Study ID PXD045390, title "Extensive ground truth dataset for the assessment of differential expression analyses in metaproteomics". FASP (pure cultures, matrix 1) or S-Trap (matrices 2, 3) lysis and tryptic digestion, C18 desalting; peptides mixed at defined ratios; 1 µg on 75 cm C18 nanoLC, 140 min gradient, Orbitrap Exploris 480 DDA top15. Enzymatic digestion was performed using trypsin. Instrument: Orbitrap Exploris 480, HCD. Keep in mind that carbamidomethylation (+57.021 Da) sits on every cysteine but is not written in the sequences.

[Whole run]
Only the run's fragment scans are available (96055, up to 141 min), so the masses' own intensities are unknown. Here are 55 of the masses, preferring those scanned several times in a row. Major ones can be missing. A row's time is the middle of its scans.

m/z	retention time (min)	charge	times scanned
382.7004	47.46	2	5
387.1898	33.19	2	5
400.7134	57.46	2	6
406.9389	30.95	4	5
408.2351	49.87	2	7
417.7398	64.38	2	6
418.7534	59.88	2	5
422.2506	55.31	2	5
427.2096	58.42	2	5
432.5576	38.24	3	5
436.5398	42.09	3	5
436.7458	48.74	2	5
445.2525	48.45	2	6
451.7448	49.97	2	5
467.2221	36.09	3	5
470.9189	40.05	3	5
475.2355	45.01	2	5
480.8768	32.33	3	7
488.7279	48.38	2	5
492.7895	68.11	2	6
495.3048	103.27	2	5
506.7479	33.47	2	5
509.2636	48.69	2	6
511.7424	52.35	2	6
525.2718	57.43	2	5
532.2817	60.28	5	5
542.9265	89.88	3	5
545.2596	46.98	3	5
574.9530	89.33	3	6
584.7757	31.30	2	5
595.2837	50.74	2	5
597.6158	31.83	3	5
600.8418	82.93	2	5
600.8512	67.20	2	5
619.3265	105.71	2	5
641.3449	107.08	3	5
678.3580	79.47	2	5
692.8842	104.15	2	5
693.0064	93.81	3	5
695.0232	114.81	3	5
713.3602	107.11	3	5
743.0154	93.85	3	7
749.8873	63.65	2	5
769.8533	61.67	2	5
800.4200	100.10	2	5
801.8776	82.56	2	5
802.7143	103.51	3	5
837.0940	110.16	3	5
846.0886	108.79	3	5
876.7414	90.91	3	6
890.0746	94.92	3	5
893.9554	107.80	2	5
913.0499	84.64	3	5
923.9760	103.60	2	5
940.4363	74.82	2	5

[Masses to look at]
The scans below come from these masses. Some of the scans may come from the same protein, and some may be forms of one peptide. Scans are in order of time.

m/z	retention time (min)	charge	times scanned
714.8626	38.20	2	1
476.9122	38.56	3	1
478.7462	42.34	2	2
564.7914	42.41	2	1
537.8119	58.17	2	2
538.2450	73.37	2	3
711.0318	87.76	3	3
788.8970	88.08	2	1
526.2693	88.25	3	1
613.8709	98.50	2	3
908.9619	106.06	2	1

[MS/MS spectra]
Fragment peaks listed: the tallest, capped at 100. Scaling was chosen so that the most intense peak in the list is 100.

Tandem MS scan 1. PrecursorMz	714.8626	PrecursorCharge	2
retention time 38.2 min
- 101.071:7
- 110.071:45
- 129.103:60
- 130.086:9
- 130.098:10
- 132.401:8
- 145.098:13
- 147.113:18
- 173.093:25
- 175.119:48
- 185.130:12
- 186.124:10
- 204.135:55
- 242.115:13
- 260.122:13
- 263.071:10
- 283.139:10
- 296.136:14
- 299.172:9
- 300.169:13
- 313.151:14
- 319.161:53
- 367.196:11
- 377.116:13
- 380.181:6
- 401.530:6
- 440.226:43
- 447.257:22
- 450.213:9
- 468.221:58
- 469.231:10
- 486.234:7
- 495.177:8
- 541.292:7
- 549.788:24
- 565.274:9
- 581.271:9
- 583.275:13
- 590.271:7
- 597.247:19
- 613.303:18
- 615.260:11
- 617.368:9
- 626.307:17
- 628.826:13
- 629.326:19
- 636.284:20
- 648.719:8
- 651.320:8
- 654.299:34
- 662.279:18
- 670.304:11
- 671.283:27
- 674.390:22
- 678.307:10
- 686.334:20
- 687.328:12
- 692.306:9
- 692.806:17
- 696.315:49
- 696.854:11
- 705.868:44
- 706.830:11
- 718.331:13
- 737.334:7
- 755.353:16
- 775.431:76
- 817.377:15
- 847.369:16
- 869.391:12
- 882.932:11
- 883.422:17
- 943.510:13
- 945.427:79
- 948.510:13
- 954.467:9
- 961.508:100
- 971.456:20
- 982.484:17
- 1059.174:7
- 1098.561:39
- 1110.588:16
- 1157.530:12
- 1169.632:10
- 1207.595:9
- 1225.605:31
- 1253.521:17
Best hit: TASAHWTGGLKDGK
Chance of being right: 0.99
Source protein: Osmotically inducible protein C (osmC, Q1MBG8, Rhizobium johnstonii)
Marked peaks: 110.071: immonium H, 129.103: y(1)-18, 130.086: y(1)-17, 145.098: a(2), 147.113: y(1), 173.093: b(2), 186.124: y(2)-18, 204.135: y(2), 242.115: b(3)-18, 260.122: b(3), 296.136: internal-SAH, 313.151: b(4)-18, 319.161: y(3), 440.226: a(5), 447.257: y(4), 450.213: b(5)-18, 468.221: b(5), 549.788: y(10)(2+), 613.303: b(12)(2+), 617.368: y(6), 626.307: a(6), 628.826: y(12)(2+), 629.326: y(12)(2+) M+1, 636.284: b(6)-18, 654.299: b(6), 674.390: y(7), 705.868: parent-18(2+), 737.334: b(7)-18, 755.353: b(7), 775.431: y(8), 869.391: b(9), 943.510: y(9)-18, 961.508: y(9), 982.484: b(10), 1098.561: y(10), 1110.588: b(11), 1207.595: b(12)-18, 1225.605: b(12)

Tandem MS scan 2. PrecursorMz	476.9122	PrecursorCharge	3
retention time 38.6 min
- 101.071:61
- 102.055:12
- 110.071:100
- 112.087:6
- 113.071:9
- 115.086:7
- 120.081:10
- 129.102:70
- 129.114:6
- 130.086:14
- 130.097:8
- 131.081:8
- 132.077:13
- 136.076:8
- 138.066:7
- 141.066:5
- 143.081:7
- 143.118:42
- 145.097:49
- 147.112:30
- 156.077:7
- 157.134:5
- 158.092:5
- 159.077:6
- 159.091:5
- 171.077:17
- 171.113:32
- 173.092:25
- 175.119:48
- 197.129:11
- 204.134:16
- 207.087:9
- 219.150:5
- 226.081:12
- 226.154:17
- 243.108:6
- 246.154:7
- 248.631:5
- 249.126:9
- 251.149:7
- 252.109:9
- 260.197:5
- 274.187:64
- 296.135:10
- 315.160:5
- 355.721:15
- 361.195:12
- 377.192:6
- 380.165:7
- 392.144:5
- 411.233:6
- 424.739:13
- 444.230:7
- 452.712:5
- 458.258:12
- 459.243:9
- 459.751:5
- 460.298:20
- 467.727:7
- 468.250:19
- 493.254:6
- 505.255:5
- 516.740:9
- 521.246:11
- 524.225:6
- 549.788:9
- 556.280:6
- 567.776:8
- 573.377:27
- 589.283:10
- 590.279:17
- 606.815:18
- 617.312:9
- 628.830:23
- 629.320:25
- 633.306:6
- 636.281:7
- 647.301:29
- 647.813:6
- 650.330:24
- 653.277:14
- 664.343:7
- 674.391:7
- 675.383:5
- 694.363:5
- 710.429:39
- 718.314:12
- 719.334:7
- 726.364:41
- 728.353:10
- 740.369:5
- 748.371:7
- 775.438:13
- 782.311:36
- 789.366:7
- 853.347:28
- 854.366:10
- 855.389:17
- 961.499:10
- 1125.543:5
Same neutral mass as scan 1, at another charge and at about the same time. Shared peaks include that scan's b(2), y(1), y(2), y(7), y(8), y(9), y(10)(2+) and y(12)(2+).
Best hit: TASAHWTGGLKDGK
Chance of being right: 0.99
Source protein: Osmotically inducible protein C (osmC, Q1MBG8, Rhizobium johnstonii)
Marked peaks: 110.071: immonium H, 129.102: y(1)-18, 130.086: y(1)-17, 145.097: a(2), 147.112: y(1), 159.091: immonium W, 173.092: b(2), 204.134: y(2), 296.135: internal-SAH, 549.788: y(10)(2+), 628.830: y(12)(2+), 633.306: b(13)-17(2+), 636.281: b(6)-18, 664.343: y(13)(2+), 674.391: y(7), 775.438: y(8), 961.499: y(9)

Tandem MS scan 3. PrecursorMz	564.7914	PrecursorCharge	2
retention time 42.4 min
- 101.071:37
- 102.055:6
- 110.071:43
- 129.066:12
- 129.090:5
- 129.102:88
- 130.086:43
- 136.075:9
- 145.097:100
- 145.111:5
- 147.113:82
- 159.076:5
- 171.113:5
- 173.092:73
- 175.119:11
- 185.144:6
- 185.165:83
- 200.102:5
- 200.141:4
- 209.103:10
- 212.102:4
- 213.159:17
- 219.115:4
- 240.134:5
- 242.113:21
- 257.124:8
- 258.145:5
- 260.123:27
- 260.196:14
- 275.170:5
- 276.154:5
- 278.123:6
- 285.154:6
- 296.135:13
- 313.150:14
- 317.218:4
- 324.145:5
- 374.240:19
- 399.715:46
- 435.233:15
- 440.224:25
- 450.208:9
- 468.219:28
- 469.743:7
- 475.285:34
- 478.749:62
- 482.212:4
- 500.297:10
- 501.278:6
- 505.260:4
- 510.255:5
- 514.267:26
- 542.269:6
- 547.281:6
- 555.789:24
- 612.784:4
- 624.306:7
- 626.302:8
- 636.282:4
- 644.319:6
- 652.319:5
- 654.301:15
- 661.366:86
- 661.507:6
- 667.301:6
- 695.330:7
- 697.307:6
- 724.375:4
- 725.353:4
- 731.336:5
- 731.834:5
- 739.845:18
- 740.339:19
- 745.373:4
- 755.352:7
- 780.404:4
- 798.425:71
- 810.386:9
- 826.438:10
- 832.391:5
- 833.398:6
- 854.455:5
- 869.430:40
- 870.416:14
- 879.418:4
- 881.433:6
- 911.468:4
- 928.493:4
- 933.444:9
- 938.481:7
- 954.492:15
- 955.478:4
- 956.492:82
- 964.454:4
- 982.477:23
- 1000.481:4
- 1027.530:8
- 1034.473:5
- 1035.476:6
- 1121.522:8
Against scan 1, this peptide measures about 300.14 Da lighter. Recurring here: that scan's b(2), b(3), b(5), b(6), b(7), b(10) and y(1). Moved by the same mass: scan 1's y(6) to 317.218 (y(3) here), y(7) to 374.240 (y(4) here), y(8) to 475.285 (y(5) here), y(9) to 661.366 (y(6) here), y(10) to 798.425 (y(7) here).
Best hit: TASAHWTGGLK
Chance of being right: 0.99
Source protein: Osmotically inducible protein C (osmC, Q1MBG8, Rhizobium johnstonii)
Marked peaks: 110.071: immonium H, 129.102: y(1)-18, 130.086: y(1)-17, 145.097: a(2), 147.113: y(1), 159.076: internal-AS, 171.113: internal-GL, 173.092: b(2), 209.103: internal-AH, 242.113: b(3)-18, 260.123: b(3), 260.196: y(2), 278.123: internal-SAH-18, 296.135: internal-SAH, 313.150: b(4)-18, 317.218: y(3), 324.145: internal-HW, 374.240: y(4), 399.715: y(7)(2+), 435.233: y(8)(2+), 440.224: a(5), 450.208: b(5)-18, 468.219: b(5), 469.743: y(9)-18(2+), 475.285: y(5), 478.749: y(9)(2+), 482.212: internal-SAHW, 505.260: y(10)-18(2+), 514.267: y(10)(2+), 555.789: parent-18(2+), 626.302: a(6), 636.282: b(6)-18, 654.301: b(6), 661.366: y(6), 755.352: b(7), 798.425: y(7), 938.481: y(9)-18, 956.492: y(9), 964.454: b(10)-18, 982.477: b(10), 1027.530: y(10)
Likely co-fragmented peptide: VIGAQTSTTHANYAEK, 3+, precursor 564.28. Ions: 213.159: b(2), 276.154: y(2), 510.255: y(4), 695.330: y(6), 832.391: y(7), 933.444: y(8), 1121.522: y(10)

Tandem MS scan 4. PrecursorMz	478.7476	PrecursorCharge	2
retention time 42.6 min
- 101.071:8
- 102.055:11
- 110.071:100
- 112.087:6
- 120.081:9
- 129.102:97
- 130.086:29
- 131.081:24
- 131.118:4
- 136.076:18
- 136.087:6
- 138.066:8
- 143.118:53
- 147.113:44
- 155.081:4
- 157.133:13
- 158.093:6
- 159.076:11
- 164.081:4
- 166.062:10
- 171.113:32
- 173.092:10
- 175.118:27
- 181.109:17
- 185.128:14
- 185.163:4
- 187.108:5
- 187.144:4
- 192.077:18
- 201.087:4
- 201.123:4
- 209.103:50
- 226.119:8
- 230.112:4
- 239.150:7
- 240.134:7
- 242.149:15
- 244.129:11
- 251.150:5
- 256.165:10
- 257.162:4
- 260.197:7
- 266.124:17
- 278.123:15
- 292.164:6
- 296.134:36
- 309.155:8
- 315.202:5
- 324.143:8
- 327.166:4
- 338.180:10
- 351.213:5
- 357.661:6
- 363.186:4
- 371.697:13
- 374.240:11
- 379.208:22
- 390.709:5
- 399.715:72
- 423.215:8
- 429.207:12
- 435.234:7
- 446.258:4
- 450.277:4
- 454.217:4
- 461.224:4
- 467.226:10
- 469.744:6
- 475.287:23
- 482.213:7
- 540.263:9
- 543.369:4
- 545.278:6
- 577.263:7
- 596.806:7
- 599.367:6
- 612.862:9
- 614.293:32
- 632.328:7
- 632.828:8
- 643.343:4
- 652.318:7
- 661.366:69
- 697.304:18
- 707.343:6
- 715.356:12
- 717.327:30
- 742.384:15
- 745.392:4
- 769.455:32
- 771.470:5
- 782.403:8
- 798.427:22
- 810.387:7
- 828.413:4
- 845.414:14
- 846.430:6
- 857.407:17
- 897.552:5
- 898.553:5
Relative to scan 3, the neutral mass is about 172.09 Da lighter. The peaks in common include scan 3's y(1), y(2), y(4), y(5), y(6), y(7), y(7)(2+) and y(8)(2+). Moved by the same mass: that scan's b(5) to 296.134 (b(3) here), b(6) to 482.213 (b(4) here), b(10) to 810.387 (b(8) here).
Best hit: SAHWTGGLK
Chance of being right: 0.99
Source protein: Osmotically inducible protein C (osmC, Q1MBG8, Rhizobium johnstonii)
Marked peaks: 110.071: immonium H, 129.102: y(1)-18, 130.086: y(1)-17, 131.081: a(2), 147.113: y(1), 159.076: b(2), 260.197: y(2), 278.123: b(3)-18, 296.134: b(3), 374.240: y(4), 390.709: y(7)-18(2+), 399.715: y(7)(2+), 435.234: y(8)(2+), 454.217: a(4), 469.744: parent-18(2+), 475.287: y(5), 482.213: b(4), 661.366: y(6), 697.304: b(7), 798.427: y(7), 810.387: b(8)

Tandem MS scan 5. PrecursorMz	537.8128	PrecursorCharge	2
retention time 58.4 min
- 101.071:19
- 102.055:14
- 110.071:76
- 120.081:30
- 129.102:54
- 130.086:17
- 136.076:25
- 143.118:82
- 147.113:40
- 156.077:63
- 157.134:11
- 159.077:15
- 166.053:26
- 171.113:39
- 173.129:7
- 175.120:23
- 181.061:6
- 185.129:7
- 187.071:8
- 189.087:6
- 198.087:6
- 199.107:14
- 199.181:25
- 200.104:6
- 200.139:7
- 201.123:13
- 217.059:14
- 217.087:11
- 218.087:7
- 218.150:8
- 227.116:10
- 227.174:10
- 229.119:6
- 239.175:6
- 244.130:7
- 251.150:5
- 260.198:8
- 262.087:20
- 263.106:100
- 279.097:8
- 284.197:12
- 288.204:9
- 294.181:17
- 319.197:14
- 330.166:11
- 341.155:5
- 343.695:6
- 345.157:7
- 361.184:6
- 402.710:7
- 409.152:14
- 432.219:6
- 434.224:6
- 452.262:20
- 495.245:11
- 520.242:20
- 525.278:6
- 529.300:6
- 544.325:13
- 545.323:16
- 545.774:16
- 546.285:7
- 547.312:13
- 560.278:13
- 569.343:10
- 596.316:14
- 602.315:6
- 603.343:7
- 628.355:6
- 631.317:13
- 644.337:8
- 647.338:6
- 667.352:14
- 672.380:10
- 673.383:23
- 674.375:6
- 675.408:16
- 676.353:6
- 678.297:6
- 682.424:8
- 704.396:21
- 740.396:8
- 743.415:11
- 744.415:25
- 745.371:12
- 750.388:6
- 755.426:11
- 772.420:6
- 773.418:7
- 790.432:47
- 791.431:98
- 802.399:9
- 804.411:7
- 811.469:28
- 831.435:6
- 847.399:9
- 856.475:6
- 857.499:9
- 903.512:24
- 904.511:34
Best hit: GLISTQSGALK
Chance of being right: 0.99
Source protein: Osmotically inducible protein C (osmC, Q1MBG8, Rhizobium johnstonii)
Marked peaks: 101.071: immonium Q, 129.102: y(1)-18, 130.086: y(1)-17, 143.118: a(2), 147.113: y(1), 171.113: b(2), 260.198: y(2), 284.197: b(3), 343.695: y(7)-18(2+), 529.300: parent-17(2+), 603.343: y(6), 704.396: y(7), 773.418: y(8)-18, 791.431: y(8), 904.511: y(9)
Likely co-fragmented peptide: TDLAQGLAQR, 2+, precursor 536.79. Ions: 175.120: y(1), 330.166: b(3), 544.325: y(5), 672.380: y(6), 743.415: y(7)

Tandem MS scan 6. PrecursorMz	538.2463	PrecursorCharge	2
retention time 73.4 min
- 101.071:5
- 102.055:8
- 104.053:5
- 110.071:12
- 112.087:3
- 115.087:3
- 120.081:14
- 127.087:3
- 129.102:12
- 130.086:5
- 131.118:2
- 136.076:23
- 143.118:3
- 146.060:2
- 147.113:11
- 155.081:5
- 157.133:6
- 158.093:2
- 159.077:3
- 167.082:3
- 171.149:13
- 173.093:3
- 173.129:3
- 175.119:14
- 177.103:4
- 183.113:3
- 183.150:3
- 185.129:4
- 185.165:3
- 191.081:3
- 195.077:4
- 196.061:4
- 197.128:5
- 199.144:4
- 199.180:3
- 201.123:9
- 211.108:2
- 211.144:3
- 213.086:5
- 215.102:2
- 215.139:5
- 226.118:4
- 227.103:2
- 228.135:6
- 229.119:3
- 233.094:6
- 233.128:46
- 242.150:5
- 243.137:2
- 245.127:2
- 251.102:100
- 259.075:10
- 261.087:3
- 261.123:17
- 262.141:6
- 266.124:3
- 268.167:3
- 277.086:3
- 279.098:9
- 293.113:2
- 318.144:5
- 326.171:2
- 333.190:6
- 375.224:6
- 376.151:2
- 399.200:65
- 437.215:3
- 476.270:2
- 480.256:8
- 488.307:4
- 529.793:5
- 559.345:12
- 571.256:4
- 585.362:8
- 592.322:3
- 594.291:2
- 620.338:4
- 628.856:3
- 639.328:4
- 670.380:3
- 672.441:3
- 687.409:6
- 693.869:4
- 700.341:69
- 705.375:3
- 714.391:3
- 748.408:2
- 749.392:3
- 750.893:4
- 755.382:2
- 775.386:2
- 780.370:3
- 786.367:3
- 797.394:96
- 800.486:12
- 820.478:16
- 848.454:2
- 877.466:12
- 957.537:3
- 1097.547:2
Best hit: DYPYGFASR
Chance of being right: 0.98
Source protein: Osmotically inducible protein C (osmC, Q1MBG8, Rhizobium johnstonii)
Marked peaks: 112.087: immonium R-17, 120.081: immonium F, 136.076: immonium Y, 158.093: y(1)-17, 159.077: internal-AS, 175.119: y(1), 233.128: internal-YP-28, 245.127: y(2)-17, 251.102: a(2), 261.087: b(2)-18, 261.123: internal-YP, 279.098: b(2), 318.144: internal-PYG, 333.190: y(3), 376.151: b(3), 399.200: y(7)(2+), 480.256: y(4), 700.341: y(6), 780.370: y(7)-17, 797.394: y(7)

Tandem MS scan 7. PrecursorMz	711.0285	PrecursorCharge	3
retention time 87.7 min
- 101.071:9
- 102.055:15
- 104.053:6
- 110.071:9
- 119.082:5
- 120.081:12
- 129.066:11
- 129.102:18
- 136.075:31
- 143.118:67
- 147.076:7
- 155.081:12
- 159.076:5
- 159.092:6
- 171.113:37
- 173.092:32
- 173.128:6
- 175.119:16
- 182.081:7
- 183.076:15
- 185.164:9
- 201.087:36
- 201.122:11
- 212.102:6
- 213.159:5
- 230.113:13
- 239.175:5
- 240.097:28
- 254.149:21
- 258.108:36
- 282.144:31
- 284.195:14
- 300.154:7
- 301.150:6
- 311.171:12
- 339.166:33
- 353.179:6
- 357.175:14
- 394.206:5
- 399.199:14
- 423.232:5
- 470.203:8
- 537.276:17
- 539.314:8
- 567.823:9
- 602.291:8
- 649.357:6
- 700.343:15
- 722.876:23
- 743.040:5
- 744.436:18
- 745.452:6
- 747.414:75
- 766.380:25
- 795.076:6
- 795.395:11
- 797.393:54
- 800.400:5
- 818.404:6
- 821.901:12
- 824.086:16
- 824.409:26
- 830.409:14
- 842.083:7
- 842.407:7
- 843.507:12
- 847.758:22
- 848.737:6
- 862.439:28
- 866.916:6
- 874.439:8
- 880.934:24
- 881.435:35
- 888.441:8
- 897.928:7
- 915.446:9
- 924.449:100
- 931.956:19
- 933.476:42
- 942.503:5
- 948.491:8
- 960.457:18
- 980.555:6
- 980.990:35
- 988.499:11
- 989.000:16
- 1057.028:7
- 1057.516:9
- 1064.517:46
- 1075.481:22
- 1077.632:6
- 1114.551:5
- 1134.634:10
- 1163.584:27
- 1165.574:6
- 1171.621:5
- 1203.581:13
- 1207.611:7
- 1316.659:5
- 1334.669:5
Compared with scan 6, this peptide measures about 1055.59 Da heavier. The peaks in common include scan 6's y(1), y(6), y(7) and y(7)(2+).
Best hit: GLISTQSGALKDYPYGFASR
Chance of being right: 0.99
Source protein: Osmotically inducible protein C (osmC, Q1MBG8, Rhizobium johnstonii)
Marked peaks: 101.071: immonium Q, 120.081: immonium F, 136.075: immonium Y, 143.118: a(2), 171.113: b(2), 175.119: y(1), 284.195: b(3), 399.199: y(7)(2+), 537.276: y(5), 602.291: y(10)(2+), 700.343: y(6), 766.380: y(14)(2+), 797.393: y(7), 821.901: y(15)-17(2+), 830.409: y(15)(2+), 880.934: y(16)(2+), 881.435: y(16)(2+) M+1, 915.446: y(17)-18(2+), 924.449: y(17)(2+), 960.457: y(8), 980.990: y(18)(2+), 1075.481: y(9), 1171.621: b(12), 1203.581: y(10), 1316.659: y(11)
Likely co-fragmented peptide: EQVMADPNLFTR, 2+, precursor 710.85. Ions: 258.108: b(2), 357.175: b(3), 423.232: y(3), 747.414: y(6), 862.439: y(7), 933.476: y(8), 1064.517: y(9), 1163.584: y(10)

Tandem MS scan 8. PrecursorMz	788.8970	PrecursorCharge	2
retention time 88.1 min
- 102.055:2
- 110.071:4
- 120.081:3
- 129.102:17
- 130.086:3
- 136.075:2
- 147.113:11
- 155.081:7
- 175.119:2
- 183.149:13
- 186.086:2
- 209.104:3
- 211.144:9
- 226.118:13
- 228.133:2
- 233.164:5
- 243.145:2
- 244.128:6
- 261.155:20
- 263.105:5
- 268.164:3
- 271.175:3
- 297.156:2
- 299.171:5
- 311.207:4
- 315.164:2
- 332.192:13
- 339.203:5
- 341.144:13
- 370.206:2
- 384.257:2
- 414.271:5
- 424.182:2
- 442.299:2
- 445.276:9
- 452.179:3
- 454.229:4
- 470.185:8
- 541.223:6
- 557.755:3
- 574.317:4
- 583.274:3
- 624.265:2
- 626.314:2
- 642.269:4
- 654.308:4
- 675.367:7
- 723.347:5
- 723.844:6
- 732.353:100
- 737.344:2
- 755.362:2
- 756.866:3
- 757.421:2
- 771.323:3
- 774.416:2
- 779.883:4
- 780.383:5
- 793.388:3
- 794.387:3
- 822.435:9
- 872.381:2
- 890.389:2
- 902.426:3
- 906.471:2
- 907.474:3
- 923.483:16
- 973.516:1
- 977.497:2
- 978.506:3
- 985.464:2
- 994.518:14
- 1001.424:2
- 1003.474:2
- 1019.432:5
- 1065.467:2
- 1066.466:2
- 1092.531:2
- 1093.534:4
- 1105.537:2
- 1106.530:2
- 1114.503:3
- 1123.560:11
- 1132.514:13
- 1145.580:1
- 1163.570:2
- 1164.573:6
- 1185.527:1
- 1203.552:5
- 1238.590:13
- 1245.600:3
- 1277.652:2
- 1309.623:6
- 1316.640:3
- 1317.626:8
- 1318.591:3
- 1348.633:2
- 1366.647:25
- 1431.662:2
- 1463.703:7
Best hit: IPGADEATFTELANK
Chance of being right: 0.99
Source protein: Osmotically inducible protein C (osmC, Q1MBG8, Rhizobium johnstonii)
Marked peaks: 102.055: immonium E, 120.081: immonium F, 129.102: y(1)-18, 130.086: y(1)-17, 147.113: y(1), 155.081: internal-PG, 183.149: a(2), 186.086: internal-AN, 211.144: b(2), 226.118: internal-PGA, 243.145: y(2)-18, 244.128: y(2)-17, 261.155: y(2), 268.164: b(3), 311.207: a(4), 315.164: y(3)-17, 332.192: y(3), 339.203: b(4), 341.144: internal-PGAD, 445.276: y(4), 454.229: b(5), 470.185: internal-PGADE, 541.223: internal-PGADEA, 574.317: y(5), 583.274: b(6), 626.314: a(7), 654.308: b(7), 675.367: y(6), 723.347: y(14)-18(2+), 723.844: y(14)-17(2+), 732.353: y(14)(2+), 737.344: b(8)-18, 755.362: b(8), 779.883: parent-18(2+), 780.383: parent-17(2+), 822.435: y(7), 902.426: b(9), 923.483: y(8), 977.497: y(9)-17, 978.506: y(9)-17 M+1, 985.464: b(10)-18, 994.518: y(9), 1003.474: b(10), 1106.530: y(10)-17, 1114.503: b(11)-18, 1123.560: y(10), 1132.514: b(11), 1238.590: y(11), 1245.600: b(12), 1309.623: y(12), 1316.640: b(13), 1348.633: y(13)-18, 1366.647: y(13), 1463.703: y(14)
Likely co-fragmented peptide: LGGALADAISCNSVVK, 2+, precursor 787.92. Ions: 228.133: b(3), 299.171: b(4), 793.388: y(7), 906.471: y(8), 1092.531: y(10), 1163.570: y(11)

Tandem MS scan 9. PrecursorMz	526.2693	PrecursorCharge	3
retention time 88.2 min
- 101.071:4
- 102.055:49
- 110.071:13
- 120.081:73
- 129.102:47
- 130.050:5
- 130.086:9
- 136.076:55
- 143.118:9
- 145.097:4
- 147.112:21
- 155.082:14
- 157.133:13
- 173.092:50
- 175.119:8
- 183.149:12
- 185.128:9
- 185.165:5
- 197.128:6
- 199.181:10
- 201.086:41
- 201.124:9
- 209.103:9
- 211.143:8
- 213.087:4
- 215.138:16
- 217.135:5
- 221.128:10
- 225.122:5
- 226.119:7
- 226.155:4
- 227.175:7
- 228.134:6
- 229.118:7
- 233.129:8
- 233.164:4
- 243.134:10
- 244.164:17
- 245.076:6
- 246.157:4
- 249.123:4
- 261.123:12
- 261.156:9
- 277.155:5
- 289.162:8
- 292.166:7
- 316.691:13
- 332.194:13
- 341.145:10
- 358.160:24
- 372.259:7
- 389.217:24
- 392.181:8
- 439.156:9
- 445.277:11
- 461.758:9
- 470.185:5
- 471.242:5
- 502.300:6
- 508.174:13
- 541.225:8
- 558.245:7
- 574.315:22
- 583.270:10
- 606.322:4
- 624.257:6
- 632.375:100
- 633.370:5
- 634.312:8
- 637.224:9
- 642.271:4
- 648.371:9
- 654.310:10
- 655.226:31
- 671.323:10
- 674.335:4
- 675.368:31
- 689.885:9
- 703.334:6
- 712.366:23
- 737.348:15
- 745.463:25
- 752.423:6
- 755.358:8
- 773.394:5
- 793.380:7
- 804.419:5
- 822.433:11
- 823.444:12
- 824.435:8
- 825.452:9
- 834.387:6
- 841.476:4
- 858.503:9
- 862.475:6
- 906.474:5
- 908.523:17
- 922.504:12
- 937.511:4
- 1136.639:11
The same neutral mass as scan 8, in a different charge state and at about the same time. The peaks in common include that scan's b(8), y(1), y(2), y(3), y(4), y(5), y(6) and y(7).
Best hit: IPGADEATFTELANK
Chance of being right: 0.99
Source protein: Osmotically inducible protein C (osmC, Q1MBG8, Rhizobium johnstonii)
Marked peaks: 102.055: immonium E, 120.081: immonium F, 129.102: y(1)-18, 130.086: y(1)-17, 147.112: y(1), 183.149: a(2), 211.143: b(2), 226.119: internal-PGA, 261.156: y(2), 332.194: y(3), 341.145: internal-PGAD, 445.277: y(4), 470.185: internal-PGADE, 541.225: internal-PGADEA, 574.315: y(5), 583.270: b(6), 654.310: b(7), 675.368: y(6), 737.348: b(8)-18, 755.358: b(8), 804.419: y(7)-18, 822.433: y(7), 906.474: y(8)-17
Likely co-fragmented peptide: AELEDLYLPYKPK, 3+, precursor 526.95. Ions: 201.086: b(2), 244.164: y(2), 372.259: y(3), 558.245: b(5), 632.375: y(5), 671.323: b(6), 745.463: y(6), 834.387: b(7), 908.523: y(7), 1136.639: y(9)

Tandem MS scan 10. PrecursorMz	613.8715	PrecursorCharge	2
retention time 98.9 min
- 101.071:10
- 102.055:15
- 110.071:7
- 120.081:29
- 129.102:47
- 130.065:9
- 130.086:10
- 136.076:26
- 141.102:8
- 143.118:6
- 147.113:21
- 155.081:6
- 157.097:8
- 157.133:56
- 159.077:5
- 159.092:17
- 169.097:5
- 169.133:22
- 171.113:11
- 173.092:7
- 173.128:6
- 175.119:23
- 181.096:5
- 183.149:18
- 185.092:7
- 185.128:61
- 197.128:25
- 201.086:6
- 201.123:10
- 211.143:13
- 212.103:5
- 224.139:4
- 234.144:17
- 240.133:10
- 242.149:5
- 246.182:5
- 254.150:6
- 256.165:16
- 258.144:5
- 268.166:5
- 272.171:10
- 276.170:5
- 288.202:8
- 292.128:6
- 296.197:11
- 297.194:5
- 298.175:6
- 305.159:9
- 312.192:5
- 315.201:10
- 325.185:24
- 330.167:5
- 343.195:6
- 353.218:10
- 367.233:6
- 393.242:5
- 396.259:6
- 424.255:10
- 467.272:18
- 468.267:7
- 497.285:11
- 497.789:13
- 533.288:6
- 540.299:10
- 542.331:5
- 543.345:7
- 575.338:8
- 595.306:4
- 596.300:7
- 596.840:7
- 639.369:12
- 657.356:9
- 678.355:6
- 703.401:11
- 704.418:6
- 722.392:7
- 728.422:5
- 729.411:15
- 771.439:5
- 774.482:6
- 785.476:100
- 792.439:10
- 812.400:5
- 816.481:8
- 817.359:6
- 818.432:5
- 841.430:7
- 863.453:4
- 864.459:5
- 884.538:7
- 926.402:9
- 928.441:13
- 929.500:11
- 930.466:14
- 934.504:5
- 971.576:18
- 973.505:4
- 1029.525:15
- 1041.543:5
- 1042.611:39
Best hit: ALASVPITLDVK
Chance of being right: 0.99
Source protein: Osmotically inducible protein C (osmC, Q1MBG8, Rhizobium johnstonii)
Marked peaks: 129.102: y(1)-18, 130.086: y(1)-17, 147.113: y(1), 157.133: a(2), 185.128: b(2), 240.133: internal-ASV-18, 246.182: y(2), 256.165: b(3), 258.144: internal-ASV, 312.192: internal-PIT, 325.185: b(4)-18, 330.167: internal-TLD, 343.195: b(4), 393.242: y(7)(2+), 424.255: b(5)-18, 540.299: internal-PITLD, 575.338: y(5), 639.369: internal-PITLDV, 785.476: y(7), 884.538: y(8), 971.576: y(9), 1042.611: y(10)
Likely co-fragmented peptide: RPVNPIDAAEALFKPAK, 3+, precursor 613.02. Ions: 315.201: y(3), 467.272: b(4), 774.482: y(7), 792.439: b(7), 934.504: b(9)

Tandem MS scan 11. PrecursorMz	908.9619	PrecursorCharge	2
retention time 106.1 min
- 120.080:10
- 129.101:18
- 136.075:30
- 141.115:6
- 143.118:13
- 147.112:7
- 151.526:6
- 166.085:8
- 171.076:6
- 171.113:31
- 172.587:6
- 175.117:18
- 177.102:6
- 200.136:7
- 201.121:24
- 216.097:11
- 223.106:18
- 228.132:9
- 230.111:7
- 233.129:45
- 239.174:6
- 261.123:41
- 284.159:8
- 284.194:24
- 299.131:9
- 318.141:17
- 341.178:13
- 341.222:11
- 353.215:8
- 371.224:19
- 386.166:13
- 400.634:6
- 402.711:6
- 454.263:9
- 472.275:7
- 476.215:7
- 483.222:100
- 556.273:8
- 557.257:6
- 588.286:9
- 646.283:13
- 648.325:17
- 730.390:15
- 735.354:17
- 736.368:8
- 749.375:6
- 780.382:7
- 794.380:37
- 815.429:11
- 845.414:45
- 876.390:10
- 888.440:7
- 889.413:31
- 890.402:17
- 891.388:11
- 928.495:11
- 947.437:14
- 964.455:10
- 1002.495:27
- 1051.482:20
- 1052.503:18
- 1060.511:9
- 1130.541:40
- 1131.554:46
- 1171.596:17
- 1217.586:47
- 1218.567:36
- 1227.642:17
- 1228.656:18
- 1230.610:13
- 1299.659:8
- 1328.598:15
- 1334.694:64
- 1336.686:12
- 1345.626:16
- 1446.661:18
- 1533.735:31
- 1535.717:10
Against scan 7, the neutral mass is about 314.15 Da lighter. Recurring here: scan 7's b(2) and b(3). Moved by the same mass: that scan's y(10) to 889.413 (y(7) here), y(11) to 1002.495 (y(8) here).
Best hit: GLISTQSGALKDYPYGF
Chance of being right: 0.99
Source protein: Osmotically inducible protein C (osmC, Q1MBG8, Rhizobium johnstonii)
Marked peaks: 120.080: immonium F, 136.075: immonium Y, 143.118: a(2), 166.085: y(1), 171.113: b(2), 201.121: internal-IS, 216.097: internal-QS, 223.106: y(2), 230.111: internal-TQ, 233.129: internal-YP-28, 261.123: internal-YP, 284.194: b(3), 318.141: internal-PYG, 353.215: b(4)-18, 371.224: b(4), 386.166: y(3), 454.263: b(5)-18, 472.275: b(5), 483.222: y(4), 557.257: y(10)-17(2+), 646.283: y(5), 815.429: b(9), 889.413: y(7), 928.495: b(10), 1002.495: y(8), 1130.541: y(10), 1217.586: y(11), 1328.598: y(12)-17, 1334.694: b(13), 1345.626: y(12), 1446.661: y(13), 1533.735: y(14)

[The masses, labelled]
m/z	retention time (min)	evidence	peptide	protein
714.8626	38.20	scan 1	TASAHWTGGLKDGK	osmC
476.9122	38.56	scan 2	TASAHWTGGLKDGK	osmC
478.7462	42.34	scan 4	SAHWTGGLK	osmC
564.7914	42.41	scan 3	TASAHWTGGLK	osmC
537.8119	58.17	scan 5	GLISTQSGALK	osmC
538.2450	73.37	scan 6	DYPYGFASR	osmC
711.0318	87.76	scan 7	GLISTQSGALKDYPYGFASR	osmC
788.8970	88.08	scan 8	IPGADEATFTELANK	osmC
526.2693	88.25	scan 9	IPGADEATFTELANK	osmC
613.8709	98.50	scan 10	ALASVPITLDVK	osmC
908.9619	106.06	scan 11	GLISTQSGALKDYPYGF	osmC

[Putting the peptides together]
- Scans 1, 2, 3, 4, 5, 6, 7, 8, 9, 10 and 11: 9 peptides of Osmotically inducible protein C (osmC, Q1MBG8, Rhizobium johnstonii). These scans cover residues 6-39, 106-120 and 130-141 of its 143 residues.